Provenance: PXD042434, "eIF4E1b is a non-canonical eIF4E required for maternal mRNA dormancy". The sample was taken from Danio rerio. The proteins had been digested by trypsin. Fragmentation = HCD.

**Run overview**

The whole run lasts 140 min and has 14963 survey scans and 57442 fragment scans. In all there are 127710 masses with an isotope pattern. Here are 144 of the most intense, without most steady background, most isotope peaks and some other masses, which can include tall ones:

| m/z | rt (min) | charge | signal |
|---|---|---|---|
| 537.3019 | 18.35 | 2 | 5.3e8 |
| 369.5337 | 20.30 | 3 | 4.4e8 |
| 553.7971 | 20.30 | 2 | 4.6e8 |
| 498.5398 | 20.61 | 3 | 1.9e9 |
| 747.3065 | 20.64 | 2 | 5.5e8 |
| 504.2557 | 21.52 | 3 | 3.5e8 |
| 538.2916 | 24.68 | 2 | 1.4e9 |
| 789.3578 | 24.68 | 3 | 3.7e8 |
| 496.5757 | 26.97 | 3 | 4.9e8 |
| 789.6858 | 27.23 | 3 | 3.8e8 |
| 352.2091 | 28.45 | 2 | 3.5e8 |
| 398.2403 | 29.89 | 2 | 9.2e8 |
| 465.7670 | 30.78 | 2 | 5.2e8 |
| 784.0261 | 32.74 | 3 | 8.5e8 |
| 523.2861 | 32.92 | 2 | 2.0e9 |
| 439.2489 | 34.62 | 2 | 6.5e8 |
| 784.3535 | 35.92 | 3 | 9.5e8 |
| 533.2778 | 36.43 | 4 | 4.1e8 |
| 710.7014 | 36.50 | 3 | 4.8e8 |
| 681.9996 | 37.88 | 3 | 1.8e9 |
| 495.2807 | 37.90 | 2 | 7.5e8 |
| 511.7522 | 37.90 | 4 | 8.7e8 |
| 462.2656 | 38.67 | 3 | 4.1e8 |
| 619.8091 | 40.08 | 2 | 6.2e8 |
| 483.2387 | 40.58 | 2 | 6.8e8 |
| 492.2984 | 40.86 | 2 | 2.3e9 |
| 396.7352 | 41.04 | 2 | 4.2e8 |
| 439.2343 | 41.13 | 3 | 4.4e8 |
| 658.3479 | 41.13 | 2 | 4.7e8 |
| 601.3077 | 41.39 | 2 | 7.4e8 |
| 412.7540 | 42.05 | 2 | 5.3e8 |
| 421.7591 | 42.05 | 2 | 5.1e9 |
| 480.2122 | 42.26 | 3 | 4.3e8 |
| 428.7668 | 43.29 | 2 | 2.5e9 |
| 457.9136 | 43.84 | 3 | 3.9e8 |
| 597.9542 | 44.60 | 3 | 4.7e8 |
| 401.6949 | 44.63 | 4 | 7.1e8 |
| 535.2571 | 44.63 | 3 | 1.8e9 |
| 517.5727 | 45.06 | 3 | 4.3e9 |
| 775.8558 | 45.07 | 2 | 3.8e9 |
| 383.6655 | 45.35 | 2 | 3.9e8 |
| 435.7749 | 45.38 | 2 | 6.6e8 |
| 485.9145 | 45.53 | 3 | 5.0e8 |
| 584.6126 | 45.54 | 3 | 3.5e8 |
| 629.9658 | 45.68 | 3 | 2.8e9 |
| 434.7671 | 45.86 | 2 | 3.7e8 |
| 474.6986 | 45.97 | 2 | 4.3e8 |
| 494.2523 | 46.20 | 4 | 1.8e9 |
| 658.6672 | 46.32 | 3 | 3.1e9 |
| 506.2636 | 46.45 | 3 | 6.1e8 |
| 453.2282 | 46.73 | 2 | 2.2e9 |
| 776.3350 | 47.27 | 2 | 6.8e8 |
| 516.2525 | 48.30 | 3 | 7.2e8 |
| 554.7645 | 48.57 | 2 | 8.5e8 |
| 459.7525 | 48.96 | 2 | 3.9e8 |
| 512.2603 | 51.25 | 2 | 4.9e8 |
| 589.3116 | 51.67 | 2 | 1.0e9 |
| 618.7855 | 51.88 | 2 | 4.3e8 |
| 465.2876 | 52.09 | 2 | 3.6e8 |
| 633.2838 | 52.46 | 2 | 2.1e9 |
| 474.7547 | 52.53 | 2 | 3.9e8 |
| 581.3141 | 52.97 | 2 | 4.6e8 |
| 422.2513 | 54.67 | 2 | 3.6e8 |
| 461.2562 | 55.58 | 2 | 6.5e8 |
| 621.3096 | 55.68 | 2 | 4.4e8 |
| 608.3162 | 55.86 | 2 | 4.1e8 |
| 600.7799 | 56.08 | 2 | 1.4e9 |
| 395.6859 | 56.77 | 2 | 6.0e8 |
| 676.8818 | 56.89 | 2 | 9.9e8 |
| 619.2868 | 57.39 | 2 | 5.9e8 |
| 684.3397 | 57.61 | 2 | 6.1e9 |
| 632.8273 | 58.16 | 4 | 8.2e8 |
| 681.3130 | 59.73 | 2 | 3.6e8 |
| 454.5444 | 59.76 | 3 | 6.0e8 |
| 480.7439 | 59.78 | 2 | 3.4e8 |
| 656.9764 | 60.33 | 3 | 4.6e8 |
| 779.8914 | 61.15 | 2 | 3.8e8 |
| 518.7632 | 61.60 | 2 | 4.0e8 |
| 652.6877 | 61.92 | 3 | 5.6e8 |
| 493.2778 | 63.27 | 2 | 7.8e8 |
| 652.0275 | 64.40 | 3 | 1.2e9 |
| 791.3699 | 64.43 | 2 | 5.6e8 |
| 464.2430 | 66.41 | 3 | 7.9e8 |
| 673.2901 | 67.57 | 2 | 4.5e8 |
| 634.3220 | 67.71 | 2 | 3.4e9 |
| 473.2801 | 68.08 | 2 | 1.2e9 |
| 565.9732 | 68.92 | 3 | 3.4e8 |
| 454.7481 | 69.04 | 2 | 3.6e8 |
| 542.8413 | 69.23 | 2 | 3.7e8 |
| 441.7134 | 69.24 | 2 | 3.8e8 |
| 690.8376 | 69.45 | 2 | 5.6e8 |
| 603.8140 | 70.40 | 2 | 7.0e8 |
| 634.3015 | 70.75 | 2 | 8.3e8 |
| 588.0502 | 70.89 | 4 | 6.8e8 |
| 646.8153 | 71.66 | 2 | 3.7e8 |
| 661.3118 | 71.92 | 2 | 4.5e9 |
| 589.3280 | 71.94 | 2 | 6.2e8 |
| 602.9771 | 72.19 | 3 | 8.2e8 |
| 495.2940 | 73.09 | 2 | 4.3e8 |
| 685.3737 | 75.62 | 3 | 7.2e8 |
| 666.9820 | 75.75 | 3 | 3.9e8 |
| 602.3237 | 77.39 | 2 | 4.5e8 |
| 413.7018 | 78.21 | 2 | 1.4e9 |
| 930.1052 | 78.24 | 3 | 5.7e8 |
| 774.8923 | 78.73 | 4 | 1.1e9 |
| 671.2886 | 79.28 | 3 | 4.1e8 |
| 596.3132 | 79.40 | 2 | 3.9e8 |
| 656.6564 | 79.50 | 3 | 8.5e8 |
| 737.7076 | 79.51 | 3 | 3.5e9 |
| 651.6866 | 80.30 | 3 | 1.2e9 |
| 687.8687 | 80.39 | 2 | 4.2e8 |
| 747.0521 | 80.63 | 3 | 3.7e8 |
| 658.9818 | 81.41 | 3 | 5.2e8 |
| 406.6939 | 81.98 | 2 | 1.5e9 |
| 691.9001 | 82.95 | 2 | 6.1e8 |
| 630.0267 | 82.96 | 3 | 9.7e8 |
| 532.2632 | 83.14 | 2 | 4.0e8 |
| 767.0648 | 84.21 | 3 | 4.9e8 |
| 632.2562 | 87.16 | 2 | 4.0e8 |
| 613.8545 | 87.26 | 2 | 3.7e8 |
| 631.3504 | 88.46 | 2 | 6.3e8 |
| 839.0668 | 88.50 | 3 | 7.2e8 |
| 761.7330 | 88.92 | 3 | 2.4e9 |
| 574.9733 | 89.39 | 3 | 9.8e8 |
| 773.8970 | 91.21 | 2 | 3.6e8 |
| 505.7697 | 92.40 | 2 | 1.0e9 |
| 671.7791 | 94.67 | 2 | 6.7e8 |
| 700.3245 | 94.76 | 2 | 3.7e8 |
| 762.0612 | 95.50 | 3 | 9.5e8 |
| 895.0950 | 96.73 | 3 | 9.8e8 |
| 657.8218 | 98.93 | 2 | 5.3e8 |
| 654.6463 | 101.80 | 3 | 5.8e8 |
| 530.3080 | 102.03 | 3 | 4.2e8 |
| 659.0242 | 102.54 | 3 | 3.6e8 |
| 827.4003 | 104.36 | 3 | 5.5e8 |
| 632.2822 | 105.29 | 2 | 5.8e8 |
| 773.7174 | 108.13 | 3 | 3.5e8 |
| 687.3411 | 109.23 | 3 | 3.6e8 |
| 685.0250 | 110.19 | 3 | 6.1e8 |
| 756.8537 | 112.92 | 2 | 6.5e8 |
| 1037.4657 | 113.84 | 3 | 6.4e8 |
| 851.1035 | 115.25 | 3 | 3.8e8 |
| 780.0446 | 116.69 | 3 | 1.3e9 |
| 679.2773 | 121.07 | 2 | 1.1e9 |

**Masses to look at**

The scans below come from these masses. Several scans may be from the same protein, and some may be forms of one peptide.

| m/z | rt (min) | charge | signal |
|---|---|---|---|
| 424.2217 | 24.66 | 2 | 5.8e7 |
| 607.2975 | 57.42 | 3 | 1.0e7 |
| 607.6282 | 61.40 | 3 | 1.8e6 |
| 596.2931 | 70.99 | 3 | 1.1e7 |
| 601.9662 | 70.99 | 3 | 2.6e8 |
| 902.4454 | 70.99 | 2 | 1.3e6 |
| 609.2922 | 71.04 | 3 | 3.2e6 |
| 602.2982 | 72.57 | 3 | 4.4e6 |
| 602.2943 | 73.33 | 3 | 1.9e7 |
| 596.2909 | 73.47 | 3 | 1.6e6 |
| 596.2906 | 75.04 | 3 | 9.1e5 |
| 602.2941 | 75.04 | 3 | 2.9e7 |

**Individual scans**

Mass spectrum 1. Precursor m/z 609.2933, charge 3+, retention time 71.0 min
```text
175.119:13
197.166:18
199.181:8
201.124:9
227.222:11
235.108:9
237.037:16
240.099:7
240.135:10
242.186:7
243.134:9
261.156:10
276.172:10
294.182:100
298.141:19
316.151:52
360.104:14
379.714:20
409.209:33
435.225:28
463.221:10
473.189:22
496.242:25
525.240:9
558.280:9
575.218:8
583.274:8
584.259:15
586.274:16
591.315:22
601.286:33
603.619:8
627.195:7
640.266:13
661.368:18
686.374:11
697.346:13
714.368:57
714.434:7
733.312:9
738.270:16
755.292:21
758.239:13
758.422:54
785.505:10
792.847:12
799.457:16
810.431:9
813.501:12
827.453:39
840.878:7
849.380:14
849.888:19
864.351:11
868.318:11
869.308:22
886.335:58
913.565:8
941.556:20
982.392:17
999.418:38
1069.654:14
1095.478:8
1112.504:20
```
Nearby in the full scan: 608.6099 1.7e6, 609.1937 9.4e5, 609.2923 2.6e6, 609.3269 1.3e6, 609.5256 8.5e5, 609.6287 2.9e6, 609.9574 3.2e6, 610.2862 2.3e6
Shortlist:
#1 KLEDDILIMDDQNNK with a sodium ion in place of a proton (+21.982 Da) (unlocalised) [90%]
Protein: Myosin-11a isoform X1 (myh11a, A0A8M9QFE6)
Marked peaks:
* 261.16 = y2
* 640.27 = y5
* 755.29 = y6
* 886.34 = y7
* 999.42 = y8
* 1112.50 = y9
* 792.85 = y13 2+
* 242.19 = b2
* 601.29 = b5
* 714.37 = b6
* 827.45 = b7
* 738.27 = y6-NH3
* 868.32 = y7-H2O
* 869.31 = y7-NH3
* 982.39 = y8-NH3
* 1095.48 = y9-NH3
* 840.88 = y14-NH3 2+
* 583.27 = b5-H2O
* 584.26 = b5-NH3
* 697.35 = b6-NH3
* 810.43 = b7-NH3
* 686.37 = a6
* 799.46 = a7
* 603.62 = p-NH3 3+
* 360.10 = int(EDD)
* 473.19 = int(LEDD)

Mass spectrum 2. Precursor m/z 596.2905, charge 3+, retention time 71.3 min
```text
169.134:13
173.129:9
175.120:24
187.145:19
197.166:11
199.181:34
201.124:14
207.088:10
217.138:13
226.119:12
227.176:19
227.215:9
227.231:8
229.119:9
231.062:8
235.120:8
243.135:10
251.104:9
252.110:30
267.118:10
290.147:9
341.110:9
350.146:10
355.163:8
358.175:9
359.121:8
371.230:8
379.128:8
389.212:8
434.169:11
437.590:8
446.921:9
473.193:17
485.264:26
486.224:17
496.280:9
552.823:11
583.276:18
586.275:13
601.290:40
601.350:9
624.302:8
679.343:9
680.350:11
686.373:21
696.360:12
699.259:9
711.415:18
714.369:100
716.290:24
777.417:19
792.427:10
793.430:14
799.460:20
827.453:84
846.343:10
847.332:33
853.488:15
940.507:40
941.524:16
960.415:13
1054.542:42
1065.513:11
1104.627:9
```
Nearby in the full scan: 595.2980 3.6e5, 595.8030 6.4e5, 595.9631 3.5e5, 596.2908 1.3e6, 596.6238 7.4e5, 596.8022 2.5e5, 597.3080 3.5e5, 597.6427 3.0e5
Shortlist:
#1 KLEDDILIMDDQNN(-nh3)K [35%]
#2 KLEDDILIMDDQN(-nh3)NK [25%]
#3 KLEDDILIMDDQ(-nh3)NNK [10%]
#4 other [30%]
Same sequence; the site is what is uncertain.
Protein: Myosin-11a isoform X1 (myh11a, A0A8M9QFE6), if the peptide is right
Marked peaks under the best match:
* 358.18 = y3
* 716.29 = y6
* 847.33 = y7
* 960.42 = y8
* 371.23 = b3
* 601.29 = b5
* 714.37 = b6
* 827.45 = b7
* 226.12 = y2-H2O
* 699.26 = y6-NH3
* 235.12 = b4-NH3 2+
* 583.28 = b5-H2O
* 696.36 = b6-H2O
* 1054.54 = b9-NH3
* 686.37 = a6
* 799.46 = a7
* 359.12 = int(DDQ)
* 473.19 = int(LEDD)

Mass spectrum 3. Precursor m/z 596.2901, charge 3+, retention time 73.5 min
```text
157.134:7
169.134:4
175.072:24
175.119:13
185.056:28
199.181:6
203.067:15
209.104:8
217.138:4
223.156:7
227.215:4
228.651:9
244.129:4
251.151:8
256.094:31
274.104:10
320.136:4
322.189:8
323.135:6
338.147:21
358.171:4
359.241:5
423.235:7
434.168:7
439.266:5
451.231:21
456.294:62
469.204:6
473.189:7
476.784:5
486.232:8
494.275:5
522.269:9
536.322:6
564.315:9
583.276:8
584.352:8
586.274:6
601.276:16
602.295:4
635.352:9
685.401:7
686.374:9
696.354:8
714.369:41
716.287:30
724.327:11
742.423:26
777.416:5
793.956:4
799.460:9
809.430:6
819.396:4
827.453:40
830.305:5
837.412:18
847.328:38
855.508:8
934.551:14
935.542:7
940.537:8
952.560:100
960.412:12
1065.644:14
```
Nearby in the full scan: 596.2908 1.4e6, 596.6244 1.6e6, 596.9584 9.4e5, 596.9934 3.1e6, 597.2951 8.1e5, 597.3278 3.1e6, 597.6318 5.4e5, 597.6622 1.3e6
Shortlist:
#1 KLEDDILIMDDQNN(-nh3)K [40%]
#2 KLEDDILIMDDQN(-nh3)NK [25%]
#3 KLEDDILIMDDQ(-nh3)NNK [10%]
#4 other [25%]
Same sequence; the site is what is uncertain.
Protein: Myosin-11a isoform X1 (myh11a, A0A8M9QFE6), if the peptide is right
Marked peaks under the best match:
* 244.13 = y2
* 358.17 = y3
* 486.23 = y4
* 716.29 = y6
* 847.33 = y7
* 960.41 = y8
* 714.37 = b6
* 827.45 = b7
* 940.54 = b8
* 469.20 = y4-NH3
* 830.31 = y7-NH3
* 583.28 = b5-H2O
* 696.35 = b6-H2O
* 686.37 = a6
* 799.46 = a7
* 473.19 = int(LEDD)

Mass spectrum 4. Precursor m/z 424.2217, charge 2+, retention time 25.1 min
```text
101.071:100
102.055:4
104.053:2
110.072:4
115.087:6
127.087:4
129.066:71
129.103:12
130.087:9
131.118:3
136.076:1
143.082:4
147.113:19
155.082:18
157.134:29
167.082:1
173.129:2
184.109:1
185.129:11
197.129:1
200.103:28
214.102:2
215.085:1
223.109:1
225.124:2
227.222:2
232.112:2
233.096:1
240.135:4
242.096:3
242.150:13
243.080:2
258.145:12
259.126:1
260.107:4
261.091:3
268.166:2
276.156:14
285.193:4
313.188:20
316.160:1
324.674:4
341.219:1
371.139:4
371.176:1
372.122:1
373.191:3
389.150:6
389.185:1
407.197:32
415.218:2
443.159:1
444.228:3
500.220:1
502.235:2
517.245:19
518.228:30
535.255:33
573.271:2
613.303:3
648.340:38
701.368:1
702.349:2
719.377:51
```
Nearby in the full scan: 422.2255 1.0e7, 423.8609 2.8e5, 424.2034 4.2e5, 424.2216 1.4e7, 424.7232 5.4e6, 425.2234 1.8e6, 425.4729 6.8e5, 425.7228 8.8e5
Shortlist:
#1 GAALQMEK [99%]
Protein: Myosin-11a isoform X1 (myh11a, A0A8M9QFE6)
Marked peaks:
* 147.11 = y1
* 276.16 = y2
* 407.20 = y3
* 535.26 = y4
* 648.34 = y5
* 324.67 = y5 2+
* 719.38 = y6
* 129.07 = b2
* 200.10 = b3
* 313.19 = b4
* 129.10 = y1-H2O
* 130.09 = y1-NH3
* 258.15 = y2-H2O
* 259.13 = y2-NH3
* 389.19 = y3-H2O
* 517.25 = y4-H2O
* 518.23 = y4-NH3
* 316.16 = y5-NH3 2+
* 701.37 = y6-H2O
* 702.35 = y6-NH3
* 101.07 = a2
* 285.19 = a4
* 415.22 = p-H2O 2+
* 115.09 = int(AA-CO)
* 143.08 = int(AA)
* 157.13 = int(AL-CO)
* 185.13 = int(AL)
* 232.11 = int(QM-CO)
* 233.10 = int(ME-CO)
* 242.15 = int(LQ)
* 243.08 = int(ME-H2O)
* 260.11 = int(QM)
* 261.09 = int(ME)
* 371.14 = int(QME-H2O)
* 373.19 = int(LQM)
* 389.15 = int(QME)
* 444.23 = int(ALQM)
* 502.24 = int(LQME)
* 102.06 = immonium E
* 104.05 = immonium M

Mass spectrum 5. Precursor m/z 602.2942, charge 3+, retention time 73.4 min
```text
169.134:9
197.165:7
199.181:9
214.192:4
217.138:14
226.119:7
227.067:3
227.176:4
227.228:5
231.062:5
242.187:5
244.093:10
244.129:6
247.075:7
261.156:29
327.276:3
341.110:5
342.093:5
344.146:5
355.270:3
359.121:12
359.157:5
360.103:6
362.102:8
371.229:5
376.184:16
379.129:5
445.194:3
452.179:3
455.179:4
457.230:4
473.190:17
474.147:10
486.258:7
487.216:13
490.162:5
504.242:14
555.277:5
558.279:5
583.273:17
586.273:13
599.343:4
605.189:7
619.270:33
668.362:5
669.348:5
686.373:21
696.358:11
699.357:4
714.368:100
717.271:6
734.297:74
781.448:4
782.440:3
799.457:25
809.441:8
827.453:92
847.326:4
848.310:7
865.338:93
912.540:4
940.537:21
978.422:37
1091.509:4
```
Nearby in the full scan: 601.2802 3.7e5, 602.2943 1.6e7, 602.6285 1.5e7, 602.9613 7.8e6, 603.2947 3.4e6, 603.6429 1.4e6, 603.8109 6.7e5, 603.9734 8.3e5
Relative to scan 1, the neutral mass is about 21.00 Da lighter. Recurring here: scan 1's b2, b6, b7 and y2. Shifted by that mass: scan 1's y5 to 619.27, y6 to 734.30, y7 to 865.34, y8 to 978.42, y9 to 1091.51.
Shortlist:
#1 KLEDDILIMDDQN(deam)NK [95%]
Protein: Myosin-11a isoform X1 (myh11a, A0A8M9QFE6)
Marked peaks:
* 261.16 = y2
* 376.18 = y3
* 504.24 = y4
* 619.27 = y5
* 734.30 = y6
* 865.34 = y7
* 978.42 = y8
* 1091.51 = y9
* 242.19 = b2
* 371.23 = b3
* 486.26 = b4
* 714.37 = b6
* 827.45 = b7
* 940.54 = b8
* 244.13 = y2-NH3
* 359.16 = y3-NH3
* 487.22 = y4-NH3
* 717.27 = y6-NH3
* 847.33 = y7-H2O
* 848.31 = y7-NH3
* 583.27 = b5-H2O
* 696.36 = b6-H2O
* 809.44 = b7-H2O
* 214.19 = a2
* 686.37 = a6
* 799.46 = a7
* 912.54 = a8
* 199.18 = int(IL-CO)
* 227.18 = int(IL)
* 231.06 = int(DD)
* 244.09 = int(DQ)
* 247.08 = int(MD)
* 342.09 = int(EDD-H2O)
* 344.15 = int(DDI)
* 359.12 = int(DDQ)
* 360.10 = int(EDD)
* 362.10 = int(MDD)
* 457.23 = int(DDIL)
* 473.19 = int(LEDD)
* 474.15 = int(DDQN(deam))
* 490.16 = int(MDDQ)

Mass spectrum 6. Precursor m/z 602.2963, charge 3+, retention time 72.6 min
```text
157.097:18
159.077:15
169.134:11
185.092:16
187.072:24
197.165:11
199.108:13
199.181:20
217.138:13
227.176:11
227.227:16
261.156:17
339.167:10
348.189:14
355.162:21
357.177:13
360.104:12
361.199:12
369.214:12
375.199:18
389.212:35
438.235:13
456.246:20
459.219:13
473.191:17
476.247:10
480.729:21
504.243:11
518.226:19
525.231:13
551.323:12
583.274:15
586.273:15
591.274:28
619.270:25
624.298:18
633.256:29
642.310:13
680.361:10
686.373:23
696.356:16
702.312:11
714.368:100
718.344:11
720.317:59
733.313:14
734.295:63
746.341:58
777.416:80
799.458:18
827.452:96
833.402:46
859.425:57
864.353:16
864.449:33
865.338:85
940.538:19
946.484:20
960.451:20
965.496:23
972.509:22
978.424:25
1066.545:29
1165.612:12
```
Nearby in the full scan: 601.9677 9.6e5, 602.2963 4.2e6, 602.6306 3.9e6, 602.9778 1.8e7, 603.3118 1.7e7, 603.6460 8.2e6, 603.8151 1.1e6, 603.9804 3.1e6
Same precursor as scan 5. A modification may sit on another residue here, which would move the fragments between the two sites. The peaks in common include that scan's b7, b8, y2, y4, y5, y6, y7 and y8.
Shortlist:
#1 KLEDDILIMDDQ(deam)NNK [95%]
Protein: Myosin-11a isoform X1 (myh11a, A0A8M9QFE6)
Marked peaks:
* 261.16 = y2
* 375.20 = y3
* 504.24 = y4
* 619.27 = y5
* 734.30 = y6
* 865.34 = y7
* 978.42 = y8
* 714.37 = b6
* 827.45 = b7
* 940.54 = b8
* 583.27 = b5-H2O
* 696.36 = b6-H2O
* 642.31 = b11-H2O 2+
* 686.37 = a6
* 799.46 = a7
* 360.10 = int(EDD)
* 473.19 = int(LEDD)

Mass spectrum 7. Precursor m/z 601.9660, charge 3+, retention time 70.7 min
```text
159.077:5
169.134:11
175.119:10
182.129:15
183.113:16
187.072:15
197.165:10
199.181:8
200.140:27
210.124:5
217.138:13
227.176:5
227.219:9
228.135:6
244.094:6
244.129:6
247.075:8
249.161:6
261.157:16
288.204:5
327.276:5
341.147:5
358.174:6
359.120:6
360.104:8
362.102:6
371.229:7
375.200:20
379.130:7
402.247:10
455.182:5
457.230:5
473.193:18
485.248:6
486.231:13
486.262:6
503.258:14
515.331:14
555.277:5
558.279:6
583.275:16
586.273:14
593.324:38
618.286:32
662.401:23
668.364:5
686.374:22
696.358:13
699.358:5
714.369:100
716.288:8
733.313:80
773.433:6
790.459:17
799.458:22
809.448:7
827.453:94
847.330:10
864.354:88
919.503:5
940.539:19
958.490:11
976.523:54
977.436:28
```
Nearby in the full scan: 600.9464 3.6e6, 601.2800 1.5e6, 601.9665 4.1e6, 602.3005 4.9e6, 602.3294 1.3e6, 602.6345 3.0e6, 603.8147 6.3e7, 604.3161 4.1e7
Against scan 5, this peptide measures about 0.98 Da lighter. Shared peaks include that scan's b3, b4, b6, b7, b8 and y2. Moved by the same mass: that scan's y3 to 375.20, y4 to 503.26, y5 to 618.29, y6 to 733.31, y7 to 864.35.
Shortlist:
#1 KLEDDILIMDDQNNK [99%]
Protein: Myosin-11a isoform X1 (myh11a, A0A8M9QFE6)
Marked peaks:
* 261.16 = y2
* 375.20 = y3
* 503.26 = y4
* 618.29 = y5
* 733.31 = y6
* 864.35 = y7
* 977.44 = y8
* 371.23 = b3
* 486.26 = b4
* 714.37 = b6
* 827.45 = b7
* 940.54 = b8
* 244.13 = y2-NH3
* 358.17 = y3-NH3
* 485.25 = y4-H2O
* 486.23 = y4-NH3
* 716.29 = y6-NH3
* 847.33 = y7-NH3
* 583.28 = b5-H2O
* 696.36 = b6-H2O
* 809.45 = b7-H2O
* 686.37 = a6
* 799.46 = a7
* 199.18 = int(IL-CO)
* 227.18 = int(IL)
* 244.09 = int(DQ)
* 247.08 = int(MD)
* 359.12 = int(DDQ)
* 360.10 = int(EDD)
* 362.10 = int(MDD)
* 457.23 = int(DDIL)
* 473.19 = int(LEDD)
Further peaks fit a co-eluting peptide: QVGEQFLNIR, 2+, precursor 602.33. Ions: y1 175.12, b2 228.14, y2 288.20, y3 402.25, y4 515.33, y5 662.40, y6 790.46, y7 919.50, y8 976.52

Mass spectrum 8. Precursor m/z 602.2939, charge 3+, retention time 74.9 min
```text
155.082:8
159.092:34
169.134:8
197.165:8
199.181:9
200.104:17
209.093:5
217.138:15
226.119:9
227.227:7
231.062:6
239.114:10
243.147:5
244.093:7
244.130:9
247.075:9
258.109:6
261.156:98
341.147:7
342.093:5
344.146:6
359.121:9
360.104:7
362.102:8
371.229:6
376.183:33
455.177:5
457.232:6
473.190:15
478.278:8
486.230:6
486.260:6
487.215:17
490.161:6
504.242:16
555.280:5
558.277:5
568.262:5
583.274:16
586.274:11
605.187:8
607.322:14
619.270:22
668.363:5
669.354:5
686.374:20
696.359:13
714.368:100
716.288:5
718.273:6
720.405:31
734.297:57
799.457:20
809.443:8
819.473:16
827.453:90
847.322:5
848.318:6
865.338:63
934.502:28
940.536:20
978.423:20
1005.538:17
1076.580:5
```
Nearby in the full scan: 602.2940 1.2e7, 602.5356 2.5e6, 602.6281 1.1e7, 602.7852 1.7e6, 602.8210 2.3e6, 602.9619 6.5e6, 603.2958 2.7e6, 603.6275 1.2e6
Same precursor as scan 5, but 2 min later. Shared peaks include scan 5's b8, y2, y3, y4, y5, y6, y7 and y8.
Shortlist:
#1 KLEDDILIMDDQN(deam)NK [98%]
Protein: Myosin-11a isoform X1 (myh11a, A0A8M9QFE6)
Marked peaks:
* 261.16 = y2
* 376.18 = y3
* 504.24 = y4
* 619.27 = y5
* 734.30 = y6
* 865.34 = y7
* 978.42 = y8
* 371.23 = b3
* 486.26 = b4
* 714.37 = b6
* 827.45 = b7
* 940.54 = b8
* 243.15 = y2-H2O
* 244.13 = y2-NH3
* 486.23 = y4-H2O
* 487.22 = y4-NH3
* 716.29 = y6-H2O
* 847.32 = y7-H2O
* 848.32 = y7-NH3
* 583.27 = b5-H2O
* 696.36 = b6-H2O
* 809.44 = b7-H2O
* 686.37 = a6
* 799.46 = a7
* 231.06 = int(DD)
* 244.09 = int(DQ)
* 247.08 = int(MD)
* 342.09 = int(EDD-H2O)
* 344.15 = int(DDI)
* 359.12 = int(DDQ)
* 360.10 = int(EDD)
* 362.10 = int(MDD)
* 457.23 = int(DDIL)
* 473.19 = int(LEDD)
* 490.16 = int(MDDQ)

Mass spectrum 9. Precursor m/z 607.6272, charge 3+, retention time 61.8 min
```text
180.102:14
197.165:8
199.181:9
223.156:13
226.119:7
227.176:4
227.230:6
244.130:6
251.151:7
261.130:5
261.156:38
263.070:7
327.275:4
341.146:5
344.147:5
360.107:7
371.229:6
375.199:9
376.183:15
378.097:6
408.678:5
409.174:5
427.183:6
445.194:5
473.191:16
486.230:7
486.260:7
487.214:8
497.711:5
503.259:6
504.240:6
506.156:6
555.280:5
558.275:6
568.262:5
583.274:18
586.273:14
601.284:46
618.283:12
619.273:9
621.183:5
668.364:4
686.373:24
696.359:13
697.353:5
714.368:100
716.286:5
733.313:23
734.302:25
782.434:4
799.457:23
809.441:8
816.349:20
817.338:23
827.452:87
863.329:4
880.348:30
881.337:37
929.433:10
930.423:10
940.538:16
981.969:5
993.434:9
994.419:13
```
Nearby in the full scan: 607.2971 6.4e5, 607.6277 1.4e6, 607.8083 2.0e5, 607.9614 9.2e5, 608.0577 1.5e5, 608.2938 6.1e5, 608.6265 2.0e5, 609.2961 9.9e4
Compared with scan 6, the neutral mass is about 15.99 Da heavier. The peaks in common include that scan's b6, b7, b8, y2, y4, y5 and y6. Shifted by that mass: that scan's y7 to 881.34, y8 to 994.42.
Shortlist:
#1 KLEDDILIM(ox)DDQN(deam)NK [90%]
Protein: Myosin-11a isoform X1 (myh11a, A0A8M9QFE6)
Marked peaks:
* 261.16 = y2
* 376.18 = y3
* 504.24 = y4
* 619.27 = y5
* 734.30 = y6
* 881.34 = y7
* 994.42 = y8
* 497.71 = y8 2+
* 371.23 = b3
* 486.26 = b4
* 601.28 = b5
* 714.37 = b6
* 827.45 = b7
* 940.54 = b8
* 244.13 = y2-NH3
* 486.23 = y4-H2O
* 487.21 = y4-NH3
* 716.29 = y6-H2O
* 817.34 = y7-CH4SO
* 863.33 = y7-H2O
* 930.42 = y8-CH4SO
* 583.27 = b5-H2O
* 696.36 = b6-H2O
* 809.44 = b7-H2O
* 686.37 = a6
* 799.46 = a7
* 199.18 = int(IL-CO)
* 227.18 = int(IL)
* 263.07 = int(M(ox)D)
* 344.15 = int(DDI)
* 360.11 = int(EDD)
* 378.10 = int(M(ox)DD)
* 473.19 = int(LEDD)
* 506.16 = int(M(ox)DDQ)

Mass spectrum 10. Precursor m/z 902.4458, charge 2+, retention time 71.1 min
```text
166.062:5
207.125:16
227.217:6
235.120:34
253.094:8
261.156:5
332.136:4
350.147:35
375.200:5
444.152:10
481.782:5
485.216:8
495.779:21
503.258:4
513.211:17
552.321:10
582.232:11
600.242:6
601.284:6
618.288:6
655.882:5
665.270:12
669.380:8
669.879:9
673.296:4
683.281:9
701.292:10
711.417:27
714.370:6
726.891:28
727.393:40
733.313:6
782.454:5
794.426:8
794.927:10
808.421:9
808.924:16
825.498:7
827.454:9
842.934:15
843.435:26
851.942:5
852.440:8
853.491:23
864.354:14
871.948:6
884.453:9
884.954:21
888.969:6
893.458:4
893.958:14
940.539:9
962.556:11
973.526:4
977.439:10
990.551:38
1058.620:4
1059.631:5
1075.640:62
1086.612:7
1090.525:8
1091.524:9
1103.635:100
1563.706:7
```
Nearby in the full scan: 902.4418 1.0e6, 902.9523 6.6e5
The same neutral mass as scan 7, at another charge and at about the same time. Shared peaks include that scan's b8, y2, y3, y4, y5, y6, y7 and y8.
Shortlist:
#1 KLEDDILIMDDQNNK [90%]
Protein: Myosin-11a isoform X1 (myh11a, A0A8M9QFE6)
Marked peaks:
* 261.16 = y2
* 375.20 = y3
* 503.26 = y4
* 618.29 = y5
* 733.31 = y6
* 864.35 = y7
* 977.44 = y8
* 1090.53 = y9
* 601.28 = b5
* 714.37 = b6
* 827.45 = b7
* 940.54 = b8
* 1091.52 = y9 isotope

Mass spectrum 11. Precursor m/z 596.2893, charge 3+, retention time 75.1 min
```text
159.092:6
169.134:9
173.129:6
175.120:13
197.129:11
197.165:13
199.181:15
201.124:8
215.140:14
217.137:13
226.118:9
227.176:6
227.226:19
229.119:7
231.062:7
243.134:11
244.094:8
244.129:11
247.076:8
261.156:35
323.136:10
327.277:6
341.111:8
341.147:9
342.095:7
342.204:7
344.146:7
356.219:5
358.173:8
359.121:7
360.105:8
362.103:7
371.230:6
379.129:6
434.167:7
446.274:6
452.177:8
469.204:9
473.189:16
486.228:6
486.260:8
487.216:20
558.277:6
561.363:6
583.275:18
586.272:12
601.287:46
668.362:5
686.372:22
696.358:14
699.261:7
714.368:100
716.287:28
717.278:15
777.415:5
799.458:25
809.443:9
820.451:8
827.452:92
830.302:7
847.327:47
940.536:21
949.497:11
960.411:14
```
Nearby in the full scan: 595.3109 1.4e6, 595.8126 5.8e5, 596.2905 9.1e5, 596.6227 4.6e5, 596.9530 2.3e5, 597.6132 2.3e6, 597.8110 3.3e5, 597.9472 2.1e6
Relative to scan 7, the neutral mass is about 17.03 Da lighter. The peaks in common include that scan's b3, b4, b6, b7, b8 and y2. Shifted by that mass: that scan's y3 to 358.17, y4 to 486.23, y6 to 716.29, y7 to 847.33, y8 to 960.41.
Shortlist:
#1 KLEDDILIMDDQN(-nh3)NK [55%]
#2 KLEDDILIMDDQNN(-nh3)K [15%]
#3 other [30%]
Same sequence; the site is what is uncertain.
Protein: Myosin-11a isoform X1 (myh11a, A0A8M9QFE6), if the peptide is right
Marked peaks under the best match:
* 261.16 = y2
* 358.17 = y3
* 486.23 = y4
* 716.29 = y6
* 847.33 = y7
* 960.41 = y8
* 371.23 = b3
* 486.26 = b4
* 601.29 = b5
* 714.37 = b6
* 827.45 = b7
* 940.54 = b8
* 244.13 = y2-NH3
* 341.15 = y3-NH3
* 469.20 = y4-NH3
* 699.26 = y6-NH3
* 830.30 = y7-NH3
* 583.28 = b5-H2O
* 696.36 = b6-H2O
* 809.44 = b7-H2O
* 686.37 = a6
* 799.46 = a7
* 199.18 = int(IL-CO)
* 201.12 = int(DI-CO)
* 215.14 = int(LE-CO)
* 227.18 = int(IL)
* 229.12 = int(DI)
* 231.06 = int(DD)
* 243.13 = int(LE)
* 244.09 = int(DQ)
* 247.08 = int(MD)
* 341.11 = int(DQN(-nh3))
* 342.10 = int(EDD-H2O)
* 342.20 = int(DIL)
* 344.15 = int(DDI)
* 359.12 = int(DDQ)
* 360.11 = int(EDD)
* 362.10 = int(MDD)
* 473.19 = int(LEDD)

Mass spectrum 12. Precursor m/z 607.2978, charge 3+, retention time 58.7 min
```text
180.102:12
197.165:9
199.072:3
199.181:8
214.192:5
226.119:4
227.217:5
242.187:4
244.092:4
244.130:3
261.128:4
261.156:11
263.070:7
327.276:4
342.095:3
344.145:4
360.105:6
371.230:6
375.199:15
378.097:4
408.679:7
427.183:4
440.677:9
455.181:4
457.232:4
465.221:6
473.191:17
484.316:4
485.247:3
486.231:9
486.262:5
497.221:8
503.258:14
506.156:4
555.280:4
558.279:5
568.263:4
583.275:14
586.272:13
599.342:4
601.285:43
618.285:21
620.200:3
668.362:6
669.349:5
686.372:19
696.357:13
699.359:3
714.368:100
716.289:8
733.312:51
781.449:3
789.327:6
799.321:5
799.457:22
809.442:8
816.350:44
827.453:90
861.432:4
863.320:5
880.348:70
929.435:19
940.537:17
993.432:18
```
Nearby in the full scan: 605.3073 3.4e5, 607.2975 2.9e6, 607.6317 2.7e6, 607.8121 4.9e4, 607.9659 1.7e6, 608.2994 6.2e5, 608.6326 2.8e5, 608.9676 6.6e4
Compared with scan 9, the neutral mass is about 0.99 Da lighter. Recurring here: scan 9's b3, b4, b5, b6, b7, b8 and y2. Shifted by that mass: scan 9's y3 to 375.20, y4 to 503.26, y5 to 618.29, y6 to 733.31, y7 to 880.35.
Shortlist:
#1 KLEDDILIM(ox)DDQNNK [99%]
Protein: Myosin-11a isoform X1 (myh11a, A0A8M9QFE6)
Marked peaks:
* 261.16 = y2
* 375.20 = y3
* 503.26 = y4
* 618.29 = y5
* 733.31 = y6
* 880.35 = y7
* 440.68 = y7 2+
* 993.43 = y8
* 497.22 = y8 2+
* 242.19 = b2
* 371.23 = b3
* 486.26 = b4
* 601.29 = b5
* 714.37 = b6
* 827.45 = b7
* 940.54 = b8
* 244.13 = y2-NH3
* 485.25 = y4-H2O
* 486.23 = y4-NH3
* 716.29 = y6-NH3
* 816.35 = y7-CH4SO
* 863.32 = y7-NH3
* 408.68 = y7-CH4SO 2+
* 929.44 = y8-CH4SO
* 465.22 = y8-CH4SO 2+
* 583.28 = b5-H2O
* 696.36 = b6-H2O
* 809.44 = b7-H2O
* 214.19 = a2
* 686.37 = a6
* 799.46 = a7
* 244.09 = int(DQ)
* 261.13 = int(IM(ox))
* 263.07 = int(M(ox)D)
* 342.10 = int(EDD-H2O)
* 344.15 = int(DDI)
* 360.11 = int(EDD)
* 378.10 = int(M(ox)DD)
* 457.23 = int(DDIL)
* 473.19 = int(LEDD)
* 506.16 = int(M(ox)DDQ)

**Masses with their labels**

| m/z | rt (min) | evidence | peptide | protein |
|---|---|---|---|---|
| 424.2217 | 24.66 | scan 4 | GAALQMEK | myh11a |
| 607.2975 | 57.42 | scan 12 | KLEDDILIM(ox)DDQNNK | myh11a |
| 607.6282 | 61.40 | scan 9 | KLEDDILIM(ox)DDQN(deam)NK | myh11a |
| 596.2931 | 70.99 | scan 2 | KLEDDILIMDDQNN(-nh3)K (only a guess) | myh11a, if the peptide is right |
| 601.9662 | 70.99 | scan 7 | KLEDDILIMDDQNNK | myh11a |
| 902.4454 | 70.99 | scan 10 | KLEDDILIMDDQNNK | myh11a |
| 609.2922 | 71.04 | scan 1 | KLEDDILIMDDQNNK with a sodium ion in place of a proton (+21.982 Da); the site is not settled | myh11a |
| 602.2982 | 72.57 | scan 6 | KLEDDILIMDDQ(deam)NNK | myh11a |
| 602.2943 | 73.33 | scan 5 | KLEDDILIMDDQN(deam)NK | myh11a |
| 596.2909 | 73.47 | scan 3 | KLEDDILIMDDQNN(-nh3)K (only a guess) | myh11a, if the peptide is right |
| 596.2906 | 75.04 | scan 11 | KLEDDILIMDDQN(-nh3)NK (uncertain) | myh11a, if the peptide is right |
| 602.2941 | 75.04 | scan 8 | KLEDDILIMDDQN(deam)NK | myh11a |

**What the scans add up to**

- Scans 1, 4, 5, 6, 7, 8, 9, 10 and 12: 2 peptides of Myosin-11a isoform X1 (myh11a, A0A8M9QFE6). These scans cover residues 945-952 and 989-1003 of its 1983 residues. Scans 2, 3 and 11 may belong here too.